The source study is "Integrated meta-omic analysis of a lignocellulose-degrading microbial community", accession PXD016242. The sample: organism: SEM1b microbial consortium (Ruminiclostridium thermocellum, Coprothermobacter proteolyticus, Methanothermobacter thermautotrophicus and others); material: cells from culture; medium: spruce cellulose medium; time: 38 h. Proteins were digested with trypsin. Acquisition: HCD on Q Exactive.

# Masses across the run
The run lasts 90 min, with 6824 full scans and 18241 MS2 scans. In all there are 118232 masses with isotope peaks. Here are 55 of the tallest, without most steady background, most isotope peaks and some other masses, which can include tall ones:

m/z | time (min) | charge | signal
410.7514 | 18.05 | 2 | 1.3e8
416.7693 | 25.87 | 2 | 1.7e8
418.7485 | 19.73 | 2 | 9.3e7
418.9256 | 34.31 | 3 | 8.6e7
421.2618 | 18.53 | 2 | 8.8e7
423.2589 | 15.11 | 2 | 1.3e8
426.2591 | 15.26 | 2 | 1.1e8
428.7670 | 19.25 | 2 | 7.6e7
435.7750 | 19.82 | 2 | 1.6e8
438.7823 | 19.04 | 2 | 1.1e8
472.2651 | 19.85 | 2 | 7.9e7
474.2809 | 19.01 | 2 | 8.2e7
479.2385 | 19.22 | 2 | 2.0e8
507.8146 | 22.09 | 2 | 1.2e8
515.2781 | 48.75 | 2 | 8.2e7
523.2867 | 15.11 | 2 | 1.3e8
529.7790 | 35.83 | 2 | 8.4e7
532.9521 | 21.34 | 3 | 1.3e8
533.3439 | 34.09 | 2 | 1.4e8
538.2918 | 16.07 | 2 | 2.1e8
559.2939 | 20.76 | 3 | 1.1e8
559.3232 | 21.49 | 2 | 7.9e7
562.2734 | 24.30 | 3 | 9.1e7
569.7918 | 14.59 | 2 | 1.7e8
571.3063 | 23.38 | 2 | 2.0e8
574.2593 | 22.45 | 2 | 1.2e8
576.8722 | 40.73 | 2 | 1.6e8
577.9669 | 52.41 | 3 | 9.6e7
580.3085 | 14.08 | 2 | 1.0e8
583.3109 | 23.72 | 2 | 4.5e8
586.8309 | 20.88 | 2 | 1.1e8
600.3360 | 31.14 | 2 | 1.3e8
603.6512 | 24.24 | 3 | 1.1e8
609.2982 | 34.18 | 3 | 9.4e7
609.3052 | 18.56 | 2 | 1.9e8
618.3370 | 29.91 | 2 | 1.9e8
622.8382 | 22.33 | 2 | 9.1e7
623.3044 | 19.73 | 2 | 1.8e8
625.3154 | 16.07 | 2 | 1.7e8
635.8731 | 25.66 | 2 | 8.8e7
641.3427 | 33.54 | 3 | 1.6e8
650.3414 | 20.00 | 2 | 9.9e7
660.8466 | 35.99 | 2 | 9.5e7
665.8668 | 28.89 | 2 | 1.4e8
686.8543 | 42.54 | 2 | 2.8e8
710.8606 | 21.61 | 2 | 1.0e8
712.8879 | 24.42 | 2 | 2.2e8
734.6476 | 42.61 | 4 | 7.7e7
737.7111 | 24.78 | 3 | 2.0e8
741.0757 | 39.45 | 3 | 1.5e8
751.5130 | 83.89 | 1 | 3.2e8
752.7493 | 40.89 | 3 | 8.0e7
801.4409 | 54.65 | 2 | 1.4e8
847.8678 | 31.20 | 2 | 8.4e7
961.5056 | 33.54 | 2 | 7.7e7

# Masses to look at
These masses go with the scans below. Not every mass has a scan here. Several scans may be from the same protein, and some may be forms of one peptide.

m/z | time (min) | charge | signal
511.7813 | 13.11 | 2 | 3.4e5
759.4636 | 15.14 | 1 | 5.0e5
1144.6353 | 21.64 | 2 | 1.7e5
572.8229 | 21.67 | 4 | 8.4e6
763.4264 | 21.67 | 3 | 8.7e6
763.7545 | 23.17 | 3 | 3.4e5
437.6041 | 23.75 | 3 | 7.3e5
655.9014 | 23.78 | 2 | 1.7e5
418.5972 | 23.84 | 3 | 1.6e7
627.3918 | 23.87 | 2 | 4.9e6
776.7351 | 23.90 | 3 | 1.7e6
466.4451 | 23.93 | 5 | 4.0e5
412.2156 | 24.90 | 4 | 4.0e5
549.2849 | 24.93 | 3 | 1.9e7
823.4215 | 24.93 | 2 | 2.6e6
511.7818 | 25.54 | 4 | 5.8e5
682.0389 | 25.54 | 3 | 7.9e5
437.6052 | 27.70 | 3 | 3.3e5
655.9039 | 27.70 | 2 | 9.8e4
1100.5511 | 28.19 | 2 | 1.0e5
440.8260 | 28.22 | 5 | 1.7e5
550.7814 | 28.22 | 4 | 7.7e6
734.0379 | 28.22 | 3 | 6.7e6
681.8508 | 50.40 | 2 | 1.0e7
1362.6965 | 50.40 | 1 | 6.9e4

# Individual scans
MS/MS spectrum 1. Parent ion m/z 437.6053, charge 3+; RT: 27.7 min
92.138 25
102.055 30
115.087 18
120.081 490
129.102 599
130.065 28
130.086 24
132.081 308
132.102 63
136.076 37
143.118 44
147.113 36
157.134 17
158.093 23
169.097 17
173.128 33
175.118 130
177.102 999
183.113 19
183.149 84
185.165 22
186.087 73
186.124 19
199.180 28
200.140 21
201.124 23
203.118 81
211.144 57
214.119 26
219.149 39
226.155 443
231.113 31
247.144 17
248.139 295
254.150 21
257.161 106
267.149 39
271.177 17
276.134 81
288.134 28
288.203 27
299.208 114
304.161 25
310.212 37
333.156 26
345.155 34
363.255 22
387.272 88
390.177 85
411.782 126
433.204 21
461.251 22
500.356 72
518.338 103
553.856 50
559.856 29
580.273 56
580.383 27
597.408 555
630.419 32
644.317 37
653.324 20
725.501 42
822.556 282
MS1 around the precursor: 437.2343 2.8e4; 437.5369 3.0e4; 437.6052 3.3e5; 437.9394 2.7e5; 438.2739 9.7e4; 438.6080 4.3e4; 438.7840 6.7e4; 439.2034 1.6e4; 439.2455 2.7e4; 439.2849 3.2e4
Ranked matches:
- [Carbamidomethyl]-FAGGVPKPIVLR (highly likely)
Matched peaks:
177.102 → a1
597.408 → y5
120.081 → imm F
226.155 → internal-PK
248.139 → a2
822.556 → y7
175.118 → y1
411.782 → y7++
299.208 → y5++
518.338 → y10++
387.272 → y3
390.177 → b4
183.149 → internal-PI-CO
276.134 → b2
186.087 → internal-AGG
500.356 → y4
211.144 → internal-PI
553.856 → y11++
725.501 → y6
310.212 → internal-PIV
580.383 → y5-NH3
288.203 → y2
214.119 → internal-GGV
333.156 → b3
158.093 → y1-NH3
363.255 → y6++
254.150 → internal-GVP
271.177 → y2-NH3

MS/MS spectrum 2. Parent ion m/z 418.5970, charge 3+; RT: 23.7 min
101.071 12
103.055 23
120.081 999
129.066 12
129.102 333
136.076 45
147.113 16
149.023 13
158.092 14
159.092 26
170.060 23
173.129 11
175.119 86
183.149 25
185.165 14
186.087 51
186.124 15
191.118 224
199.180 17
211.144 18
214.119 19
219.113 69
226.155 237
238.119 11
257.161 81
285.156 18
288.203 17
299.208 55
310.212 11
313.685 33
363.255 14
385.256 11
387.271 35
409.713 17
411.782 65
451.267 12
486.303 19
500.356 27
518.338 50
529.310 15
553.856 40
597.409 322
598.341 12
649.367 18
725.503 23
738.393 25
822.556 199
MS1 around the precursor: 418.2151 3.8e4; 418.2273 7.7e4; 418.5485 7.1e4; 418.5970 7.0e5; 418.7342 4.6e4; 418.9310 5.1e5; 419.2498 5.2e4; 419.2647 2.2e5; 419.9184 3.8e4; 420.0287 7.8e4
Compared with scan 1, this peptide measures about 57.02 Da lighter. Recurring here: scan 1's y5, y5++, y6, y6++, y7, y7++, y10++ and y11++. Shifted by that mass: that scan's b2 to 219.113.
Ranked matches:
- FAGGVPKPIVLR (almost certain)
Matched peaks:
120.081 → imm F
597.409 → y5
226.155 → internal-PK
191.118 → a2
822.556 → y7
175.119 → y1
219.113 → b2
411.782 → y7++
299.208 → y5++
186.087 → internal-AGG
518.338 → y10++
553.856 → y11++
387.271 → y3
500.356 → y4
183.149 → internal-PI-CO
725.503 → y6
214.119 → internal-GGV
211.144 → internal-PI
285.156 → internal-AGGV
288.203 → y2
158.092 → y1-NH3
363.255 → y6++
129.066 → internal-AG
101.071 → internal-AG-CO
310.212 → internal-PIV

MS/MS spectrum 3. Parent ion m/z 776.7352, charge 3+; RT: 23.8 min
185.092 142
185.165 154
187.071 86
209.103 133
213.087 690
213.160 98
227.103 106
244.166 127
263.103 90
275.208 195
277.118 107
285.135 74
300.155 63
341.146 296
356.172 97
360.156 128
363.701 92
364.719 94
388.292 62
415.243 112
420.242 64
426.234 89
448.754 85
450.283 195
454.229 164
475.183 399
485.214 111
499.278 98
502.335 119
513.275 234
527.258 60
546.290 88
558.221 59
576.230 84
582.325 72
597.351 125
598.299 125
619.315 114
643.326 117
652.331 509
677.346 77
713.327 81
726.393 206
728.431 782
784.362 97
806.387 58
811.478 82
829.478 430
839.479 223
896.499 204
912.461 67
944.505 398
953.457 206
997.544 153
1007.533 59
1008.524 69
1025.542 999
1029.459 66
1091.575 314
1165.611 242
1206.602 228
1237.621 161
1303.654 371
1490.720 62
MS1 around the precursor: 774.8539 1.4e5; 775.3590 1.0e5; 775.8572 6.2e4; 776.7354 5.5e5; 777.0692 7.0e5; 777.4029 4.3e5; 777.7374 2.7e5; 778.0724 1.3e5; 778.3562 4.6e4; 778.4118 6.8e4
Ranked matches:
- KIAHFEIGEPDFDTPENIKK (almost certain)
Matched peaks:
1025.542 → b9
728.431 → y6
213.087 → internal-PD
652.331 → y11++
829.478 → y7
475.183 → internal-PDFD
944.505 → y8
1303.654 → y11
1091.575 → y9
341.146 → internal-PEN
513.275 → b9++
1206.602 → y10
839.479 → b7
726.393 → b6
896.499 → b8
450.283 → b4
275.208 → y2
454.229 → internal-PENI
1237.621 → b11
997.544 → a9
185.092 → internal-PD-CO
209.103 → internal-AH
360.156 → internal-PDF
597.351 → b5
502.335 → y4
643.326 → y11-H2O++
619.315 → b11++
415.243 → y7++
485.214 → internal-AHFE
277.118 → internal-FE
227.103 → internal-EP
356.172 → internal-AHF
364.719 → y6++
363.701 → b6++
263.103 → internal-DF
546.290 → y9++
187.071 → internal-GE
448.754 → b8++
576.230 → internal-PDFDT
811.478 → a7
285.135 → internal-HF
582.325 → internal-PENIK
1008.524 → b9-NH3
420.242 → b7++
300.155 → internal-EIG
388.292 → y3
527.258 → internal-HFEI
1007.533 → b9-H2O

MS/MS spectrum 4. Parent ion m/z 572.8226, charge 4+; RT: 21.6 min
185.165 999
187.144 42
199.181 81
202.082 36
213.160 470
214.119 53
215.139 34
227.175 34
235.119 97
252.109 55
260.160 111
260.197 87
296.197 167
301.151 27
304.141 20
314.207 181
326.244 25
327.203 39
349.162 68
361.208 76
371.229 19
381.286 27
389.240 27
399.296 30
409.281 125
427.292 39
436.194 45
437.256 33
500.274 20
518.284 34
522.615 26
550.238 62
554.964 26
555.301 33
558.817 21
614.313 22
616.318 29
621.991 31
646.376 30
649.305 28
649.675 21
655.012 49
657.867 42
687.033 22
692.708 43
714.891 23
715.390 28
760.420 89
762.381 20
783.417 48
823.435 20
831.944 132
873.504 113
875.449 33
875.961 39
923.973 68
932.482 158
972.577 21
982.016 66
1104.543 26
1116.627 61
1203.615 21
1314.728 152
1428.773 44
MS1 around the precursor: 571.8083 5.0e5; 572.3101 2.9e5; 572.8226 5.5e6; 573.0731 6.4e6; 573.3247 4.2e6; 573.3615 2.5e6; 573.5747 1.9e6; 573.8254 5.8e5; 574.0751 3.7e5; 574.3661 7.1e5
Ranked matches:
- VIIVNSPHNPTGSVLNKEELK (almost certain)
Matched peaks:
185.165 → a2
213.160 → b2
932.482 → y17++
1314.728 → y12
831.944 → y15++
873.504 → y7
235.119 → internal-PH
760.420 → y6
260.197 → y2
199.181 → internal-II-CO
923.973 → y17-NH3++
349.162 → internal-PHN
982.016 → y18++
1116.627 → y10
252.109 → internal-HN
214.119 → internal-VN
655.012 → y18+++
783.417 → y14++
436.194 → internal-NSPH
1428.773 → y13
692.708 → y19+++
657.867 → y12++
327.203 → internal-IVN
202.082 → internal-NS
518.284 → y4
227.175 → internal-II
555.301 → y15+++ M+1
437.256 → y7++
621.991 → y17+++
646.376 → y5
715.390 → y13++ M+1
301.151 → internal-VNS
389.240 → y3
522.615 → y14+++
554.964 → y15+++
326.244 → b3
714.891 → y13++
558.817 → y10++
972.577 → y8
823.435 → y15-NH3++
500.274 → y4-H2O
371.229 → y3-H2O

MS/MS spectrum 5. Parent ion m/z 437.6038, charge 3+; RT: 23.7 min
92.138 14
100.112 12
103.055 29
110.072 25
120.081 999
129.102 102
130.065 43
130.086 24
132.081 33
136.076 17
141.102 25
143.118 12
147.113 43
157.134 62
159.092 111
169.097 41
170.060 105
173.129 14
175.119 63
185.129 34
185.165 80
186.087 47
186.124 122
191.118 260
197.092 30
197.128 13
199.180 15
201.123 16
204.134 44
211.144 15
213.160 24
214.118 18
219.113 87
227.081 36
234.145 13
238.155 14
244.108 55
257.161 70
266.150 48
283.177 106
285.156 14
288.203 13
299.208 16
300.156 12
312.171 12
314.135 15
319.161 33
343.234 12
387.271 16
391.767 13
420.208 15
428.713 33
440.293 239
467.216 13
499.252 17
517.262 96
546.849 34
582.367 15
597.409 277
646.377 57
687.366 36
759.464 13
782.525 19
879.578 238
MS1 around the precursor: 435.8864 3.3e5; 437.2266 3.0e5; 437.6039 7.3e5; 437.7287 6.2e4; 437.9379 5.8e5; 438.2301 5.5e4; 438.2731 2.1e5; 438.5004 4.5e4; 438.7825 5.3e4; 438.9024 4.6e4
Same precursor as scan 1, but 4 min earlier. A modification may sit on another residue here, which would move the fragments between the two sites. The peaks in common include scan 1's y1, y2, y3, y5 and y5++.
Ranked matches:
- FAGGVPK[Carbamidomethyl]PIVLR (highly likely)
Matched peaks:
120.081 → imm F
597.409 → y5
191.118 → a2
440.293 → y7++
879.578 → y7
283.177 → internal-PK[Carbamidomethyl]
219.113 → b2
185.165 → internal-IV-CO
175.119 → y1
186.087 → internal-AGG
546.849 → y10++
213.160 → internal-IV
782.525 → y6
214.118 → internal-GGV
299.208 → y5++
387.271 → y3
582.367 → y11++
211.144 → internal-PI
285.156 → internal-AGGV
391.767 → y6++
288.203 → y2
197.128 → internal-VP

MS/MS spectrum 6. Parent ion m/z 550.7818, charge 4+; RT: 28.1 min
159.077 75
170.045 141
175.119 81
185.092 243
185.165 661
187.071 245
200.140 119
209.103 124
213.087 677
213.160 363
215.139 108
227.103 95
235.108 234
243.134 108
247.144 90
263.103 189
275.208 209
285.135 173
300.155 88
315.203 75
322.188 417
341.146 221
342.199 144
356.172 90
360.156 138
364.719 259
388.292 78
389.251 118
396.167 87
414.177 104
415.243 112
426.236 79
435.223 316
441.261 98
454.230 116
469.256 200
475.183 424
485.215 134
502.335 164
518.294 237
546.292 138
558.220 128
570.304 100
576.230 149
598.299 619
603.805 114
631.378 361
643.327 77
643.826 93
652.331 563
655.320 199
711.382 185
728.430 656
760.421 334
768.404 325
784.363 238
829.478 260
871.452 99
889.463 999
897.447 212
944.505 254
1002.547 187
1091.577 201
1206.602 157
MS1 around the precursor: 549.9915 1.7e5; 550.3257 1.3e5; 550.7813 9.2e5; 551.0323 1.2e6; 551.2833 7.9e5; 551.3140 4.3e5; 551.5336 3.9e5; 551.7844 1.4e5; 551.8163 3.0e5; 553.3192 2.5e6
Relative to scan 3, this peptide measures about 128.09 Da lighter. Shared peaks include that scan's y6++, y7, y7++, y8, y9, y9++, y10 and y11++. Shifted by that mass: that scan's b5 to 469.256 (b4 here), b6 to 598.299 (b5 here), b7 to 711.382 (b6 here), b8 to 768.404 (b7 here), b9 to 897.447 (b8 here).
Ranked matches:
- IAHFEIGEPDFDTPENIKK (almost certain)
Matched peaks:
213.087 → internal-PD
728.430 → y6
598.299 → b5
652.331 → y11++
475.183 → internal-PDFD
322.188 → b3
631.378 → y5
768.404 → b7
435.223 → y11+++
829.478 → y7
364.719 → y6++
944.505 → y8
187.071 → internal-GE
185.092 → internal-PD-CO
235.108 → internal-DF-CO
341.146 → internal-PEN
897.447 → b8
275.208 → y2
1091.577 → y9
469.256 → b4
263.103 → internal-DF
711.382 → b6
285.135 → internal-HF
502.335 → y4
1206.602 → y10
576.230 → internal-PDFDT
360.156 → internal-PDF
546.292 → y9++
485.215 → internal-AHFE
209.103 → internal-AH
454.230 → internal-PENI
603.805 → y10++
415.243 → y7++
215.139 → internal-EI-CO
243.134 → internal-EI
414.177 → internal-HFE
570.304 → a5
441.261 → a4
227.103 → internal-EP
643.826 → y11-H2O++ M+1
356.172 → internal-AHF
300.155 → internal-EIG
396.167 → internal-HFE-H2O
388.292 → y3
643.327 → y11-H2O++
159.077 → internal-GE-CO

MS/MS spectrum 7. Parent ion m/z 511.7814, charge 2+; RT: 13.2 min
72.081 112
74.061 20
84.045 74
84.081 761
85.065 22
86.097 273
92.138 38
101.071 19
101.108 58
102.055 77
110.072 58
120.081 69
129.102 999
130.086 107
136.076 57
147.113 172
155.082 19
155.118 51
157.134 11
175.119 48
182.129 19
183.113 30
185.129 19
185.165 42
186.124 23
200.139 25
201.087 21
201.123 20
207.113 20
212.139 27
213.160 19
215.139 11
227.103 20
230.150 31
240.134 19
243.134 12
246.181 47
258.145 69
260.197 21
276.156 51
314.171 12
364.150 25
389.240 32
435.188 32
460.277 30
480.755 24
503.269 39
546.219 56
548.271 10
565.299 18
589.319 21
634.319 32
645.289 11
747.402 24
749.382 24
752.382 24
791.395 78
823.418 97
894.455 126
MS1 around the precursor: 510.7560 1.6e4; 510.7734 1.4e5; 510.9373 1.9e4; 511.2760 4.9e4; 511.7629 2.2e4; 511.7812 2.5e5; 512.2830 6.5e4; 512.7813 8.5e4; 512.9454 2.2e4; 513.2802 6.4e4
Ranked matches:
- KAAYEALEK (almost certain)
Matched peaks:
129.102 → y1-H2O
84.081 → imm K-NH3
86.097 → imm L/I
147.113 → y1
894.455 → y8
130.086 → y1-NH3
823.418 → y7
102.055 → imm E
84.045 → imm E-H2O
258.145 → y2-H2O
101.108 → a1
136.076 → imm Y
276.156 → y2
503.269 → parent-NH3++
634.319 → b6
389.240 → y3
435.188 → internal-AAYE
183.113 → b2-NH3
460.277 → y4
200.139 → b2
364.150 → internal-AYE
752.382 → y6
747.402 → b7
589.319 → y5
182.129 → b2-H2O
314.171 → internal-EAL

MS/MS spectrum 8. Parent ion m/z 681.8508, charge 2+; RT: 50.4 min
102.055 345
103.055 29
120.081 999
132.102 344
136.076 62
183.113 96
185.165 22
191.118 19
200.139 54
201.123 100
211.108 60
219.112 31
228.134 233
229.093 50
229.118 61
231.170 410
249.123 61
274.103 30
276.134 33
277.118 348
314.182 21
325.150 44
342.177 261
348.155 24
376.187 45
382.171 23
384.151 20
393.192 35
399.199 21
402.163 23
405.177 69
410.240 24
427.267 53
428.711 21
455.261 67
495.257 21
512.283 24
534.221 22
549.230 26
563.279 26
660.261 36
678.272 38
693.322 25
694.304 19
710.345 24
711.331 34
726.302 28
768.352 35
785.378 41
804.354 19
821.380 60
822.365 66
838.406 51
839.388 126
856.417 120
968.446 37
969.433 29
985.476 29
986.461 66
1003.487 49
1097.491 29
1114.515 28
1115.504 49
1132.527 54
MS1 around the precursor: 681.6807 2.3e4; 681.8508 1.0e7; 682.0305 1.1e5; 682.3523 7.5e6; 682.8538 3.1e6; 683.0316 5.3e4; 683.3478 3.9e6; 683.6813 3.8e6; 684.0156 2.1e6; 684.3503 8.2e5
Ranked matches:
- LNNLGSEGAFEVL (almost certain)
Matched peaks:
120.081 → imm F
231.170 → y2
277.118 → internal-FE
102.055 → imm E
132.102 → y1
342.177 → b3
228.134 → b2
839.388 → b9-NH3
856.417 → b9
201.123 → internal-EV-CO
405.177 → internal-EGAF
455.261 → b4
986.461 → b10-NH3
249.123 → internal-FE-CO
229.118 → internal-EV
211.108 → b2-NH3
1132.527 → b11
200.139 → a2
427.267 → a4
838.406 → b9-H2O
229.093 → internal-NN
1003.487 → b10
1115.504 → b11-NH3
376.187 → internal-FEV
325.150 → b3-NH3
785.378 → b8
768.352 → b8-NH3
711.331 → b7-NH3
276.134 → internal-GAF
219.112 → internal-AF
274.103 → internal-GSE
985.476 → b10-H2O
1114.515 → b11-H2O
348.155 → internal-AFE
710.345 → b7-H2O
512.283 → b5
314.182 → a3
495.257 → b5-NH3
399.199 → internal-NNLG
191.118 → internal-AF-CO

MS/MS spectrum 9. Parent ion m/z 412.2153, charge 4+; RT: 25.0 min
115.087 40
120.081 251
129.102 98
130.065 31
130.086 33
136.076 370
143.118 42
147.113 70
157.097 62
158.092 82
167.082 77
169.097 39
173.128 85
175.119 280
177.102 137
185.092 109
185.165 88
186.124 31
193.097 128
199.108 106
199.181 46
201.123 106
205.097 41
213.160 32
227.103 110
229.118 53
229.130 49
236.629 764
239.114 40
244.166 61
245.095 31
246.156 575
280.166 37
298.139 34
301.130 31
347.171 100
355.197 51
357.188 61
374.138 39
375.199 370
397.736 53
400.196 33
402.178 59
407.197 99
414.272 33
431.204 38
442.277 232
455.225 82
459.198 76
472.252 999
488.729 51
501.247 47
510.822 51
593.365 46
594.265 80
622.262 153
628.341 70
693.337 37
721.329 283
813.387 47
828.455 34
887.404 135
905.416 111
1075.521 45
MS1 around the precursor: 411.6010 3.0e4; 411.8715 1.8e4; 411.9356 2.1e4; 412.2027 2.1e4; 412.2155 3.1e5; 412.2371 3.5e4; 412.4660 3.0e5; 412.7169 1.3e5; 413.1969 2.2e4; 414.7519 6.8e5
Ranked matches:
- GYTHYVPSLGVPEAR (almost certain)
Matched peaks:
472.252 → y4
236.629 → y4++
246.156 → y2
136.076 → imm Y
375.199 → y3
721.329 → b6
175.119 → y1
622.262 → b5
887.404 → b8-H2O
193.097 → a2
905.416 → b8
227.103 → internal-PE
185.092 → internal-PS
199.108 → internal-PE-CO
201.123 → internal-SL
129.102 → internal-GV-CO
173.128 → internal-SL-CO
455.225 → y4-NH3
158.092 → y1-NH3
594.265 → a5
167.082 → internal-PS-H2O
459.198 → b4
628.341 → y6
157.097 → internal-GV
357.188 → y3-H2O
402.178 → internal-YTH
355.197 → internal-PSLG
229.130 → y2-NH3
501.247 → internal-THYV
1075.521 → b10
239.114 → internal-TH
431.204 → a4
693.337 → a6
298.139 → internal-PEA
828.455 → y8
400.196 → internal-HYV
301.130 → internal-HY

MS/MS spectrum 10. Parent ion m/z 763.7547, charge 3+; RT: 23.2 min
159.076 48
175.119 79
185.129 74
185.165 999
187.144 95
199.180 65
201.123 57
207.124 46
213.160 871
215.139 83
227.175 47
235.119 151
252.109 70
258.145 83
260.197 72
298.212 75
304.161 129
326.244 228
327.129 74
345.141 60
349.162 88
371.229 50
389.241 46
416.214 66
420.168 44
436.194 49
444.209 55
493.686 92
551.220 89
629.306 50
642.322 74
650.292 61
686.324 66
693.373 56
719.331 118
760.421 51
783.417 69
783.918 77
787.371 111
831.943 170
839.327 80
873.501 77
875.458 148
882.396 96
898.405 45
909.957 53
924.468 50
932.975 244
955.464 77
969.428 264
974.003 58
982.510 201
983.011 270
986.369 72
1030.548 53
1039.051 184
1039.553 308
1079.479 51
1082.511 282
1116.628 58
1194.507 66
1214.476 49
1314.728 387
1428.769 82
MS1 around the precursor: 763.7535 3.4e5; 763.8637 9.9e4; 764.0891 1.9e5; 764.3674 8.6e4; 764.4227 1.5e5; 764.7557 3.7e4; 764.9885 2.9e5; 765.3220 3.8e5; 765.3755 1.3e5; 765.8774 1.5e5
Against scan 4, the neutral mass is about 0.98 Da heavier. The peaks in common include that scan's y3, y6, y7, y10, y12, y13, y14++ and y15++. Moved by the same mass, divided by the ion's charge: scan 4's y17++ to 932.975, y18++ to 982.510.
Ranked matches:
- VIIVN[Deamidated]SPHNPTGSVLNKEELK (almost certain)
Matched peaks:
185.165 → a2
213.160 → b2
1314.728 → y12
1039.553 → y19++ M+1
983.011 → y18++ M+1
932.975 → y17++
326.244 → b3
982.510 → y18++
1039.051 → y19++
831.943 → y15++
235.119 → internal-PH
875.458 → y16++
349.162 → internal-PHN
258.145 → internal-KE
1428.769 → y13
873.501 → y7
783.918 → y14++ M+1
260.197 → y2
252.109 → internal-HN
783.417 → y14++
199.180 → internal-II-CO
974.003 → y18-NH3++
1116.628 → y10
760.421 → y6
924.468 → y17-NH3++
371.229 → y3-H2O
436.194 → internal-SPHN
159.076 → internal-TG
227.175 → internal-II
207.124 → internal-PH-CO
389.241 → y3

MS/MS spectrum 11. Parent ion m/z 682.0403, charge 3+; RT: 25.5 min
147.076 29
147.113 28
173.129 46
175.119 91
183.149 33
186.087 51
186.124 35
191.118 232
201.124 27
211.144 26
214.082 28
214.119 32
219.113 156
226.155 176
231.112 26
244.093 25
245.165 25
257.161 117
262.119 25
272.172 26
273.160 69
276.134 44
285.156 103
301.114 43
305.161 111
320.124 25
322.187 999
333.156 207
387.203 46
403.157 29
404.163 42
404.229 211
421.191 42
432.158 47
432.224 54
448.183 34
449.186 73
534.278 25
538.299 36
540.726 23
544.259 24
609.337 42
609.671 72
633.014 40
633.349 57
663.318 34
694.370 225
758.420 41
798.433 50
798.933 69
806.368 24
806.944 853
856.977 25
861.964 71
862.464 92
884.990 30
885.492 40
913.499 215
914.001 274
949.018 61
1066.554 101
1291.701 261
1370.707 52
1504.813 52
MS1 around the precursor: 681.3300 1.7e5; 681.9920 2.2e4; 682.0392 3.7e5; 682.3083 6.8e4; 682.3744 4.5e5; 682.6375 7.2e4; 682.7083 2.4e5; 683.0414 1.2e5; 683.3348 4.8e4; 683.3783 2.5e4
Relative to scan 5, the neutral mass is about 733.31 Da heavier. The peaks in common include that scan's b2 and y1. Moved by the same mass, divided by the ion's charge: scan 5's y6++ to 758.420 (y12++ here), y7++ to 806.944 (y13++ here), y10++ to 913.499 (y16++ here), y11++ to 949.018 (y17++ here).
Ranked matches:
- FAGGVPKPIVLREENN[Deamidated]FR (almost certain)
Matched peaks:
322.187 → y2
806.944 → y13++
914.001 → y16++ M+1
191.118 → a2
694.370 → y11++
913.499 → y16++
404.229 → a5
333.156 → b4
226.155 → internal-PK
219.113 → b2
305.161 → y2-NH3
285.156 → internal-AGGV
862.464 → b16++ M+1
175.119 → y1
609.671 → y16+++ M+1
861.964 → b16++
798.933 → y13-NH3++ M+1
949.018 → y17++
633.349 → y17+++ M+1
432.224 → b5
1370.707 → y11-NH3
186.087 → internal-AGG
798.433 → y13-NH3++
276.134 → b3
609.337 → y16+++
758.420 → y12++
885.492 → y15++ M+1
633.014 → y17+++
183.149 → internal-PI-CO
214.119 → internal-GGV
884.990 → y15++
211.144 → internal-PI
244.093 → internal-EN

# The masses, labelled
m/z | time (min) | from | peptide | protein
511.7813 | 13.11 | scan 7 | KAAYEALEK | Aminotransferase (B5Y9Q5)
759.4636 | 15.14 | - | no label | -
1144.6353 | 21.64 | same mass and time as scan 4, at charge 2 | VIIVNSPHNPTGSVLNKEELK | Aminotransferase (B5Y9Q5)
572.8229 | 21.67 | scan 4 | VIIVNSPHNPTGSVLNKEELK | Aminotransferase (B5Y9Q5)
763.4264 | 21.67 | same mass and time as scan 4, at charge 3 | VIIVNSPHNPTGSVLNKEELK | Aminotransferase (B5Y9Q5)
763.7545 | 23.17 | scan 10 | VIIVN[Deamidated]SPHNPTGSVLNKEELK | Aminotransferase (B5Y9Q5)
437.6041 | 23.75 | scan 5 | FAGGVPK[Carbamidomethyl]PIVLR | Aminotransferase (B5Y9Q5)
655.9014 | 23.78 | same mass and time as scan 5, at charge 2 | FAGGVPK[Carbamidomethyl]PIVLR | Aminotransferase (B5Y9Q5)
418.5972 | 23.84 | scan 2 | FAGGVPKPIVLR | Aminotransferase (B5Y9Q5)
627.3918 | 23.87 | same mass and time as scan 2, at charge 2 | FAGGVPKPIVLR | Aminotransferase (B5Y9Q5)
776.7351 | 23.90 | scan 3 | KIAHFEIGEPDFDTPENIKK | Aminotransferase (B5Y9Q5)
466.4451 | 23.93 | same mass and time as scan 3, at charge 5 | KIAHFEIGEPDFDTPENIKK | Aminotransferase (B5Y9Q5)
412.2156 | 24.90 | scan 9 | GYTHYVPSLGVPEAR | Aminotransferase (B5Y9Q5)
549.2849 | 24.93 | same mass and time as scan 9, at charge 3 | GYTHYVPSLGVPEAR | Aminotransferase (B5Y9Q5)
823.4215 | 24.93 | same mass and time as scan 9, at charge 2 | GYTHYVPSLGVPEAR | Aminotransferase (B5Y9Q5)
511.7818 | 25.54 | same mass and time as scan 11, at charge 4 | FAGGVPKPIVLREENN[Deamidated]FR | Aminotransferase (B5Y9Q5)
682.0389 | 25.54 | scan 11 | FAGGVPKPIVLREENN[Deamidated]FR | Aminotransferase (B5Y9Q5)
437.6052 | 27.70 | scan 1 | [Carbamidomethyl]-FAGGVPKPIVLR | Aminotransferase (B5Y9Q5)
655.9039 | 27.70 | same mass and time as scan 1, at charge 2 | [Carbamidomethyl]-FAGGVPKPIVLR | Aminotransferase (B5Y9Q5)
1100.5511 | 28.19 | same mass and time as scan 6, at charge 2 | IAHFEIGEPDFDTPENIKK | Aminotransferase (B5Y9Q5)
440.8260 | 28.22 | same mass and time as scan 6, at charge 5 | IAHFEIGEPDFDTPENIKK | Aminotransferase (B5Y9Q5)
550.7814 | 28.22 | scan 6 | IAHFEIGEPDFDTPENIKK | Aminotransferase (B5Y9Q5)
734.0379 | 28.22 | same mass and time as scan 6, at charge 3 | IAHFEIGEPDFDTPENIKK | Aminotransferase (B5Y9Q5)
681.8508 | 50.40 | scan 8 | LNNLGSEGAFEVL | Aminotransferase (B5Y9Q5)
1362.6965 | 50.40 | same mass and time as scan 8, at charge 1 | LNNLGSEGAFEVL | Aminotransferase (B5Y9Q5)

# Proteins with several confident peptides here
- Scans 1, 2, 3, 4, 5, 6, 7, 8, 9, 10 and 11: 8 peptides of Aminotransferase (COPRO5265_1194, B5Y9Q5, Coprothermobacter proteolyticus). These scans cover residues 8-20, 32-74, 134-151 and 167-187 of its 391 residues.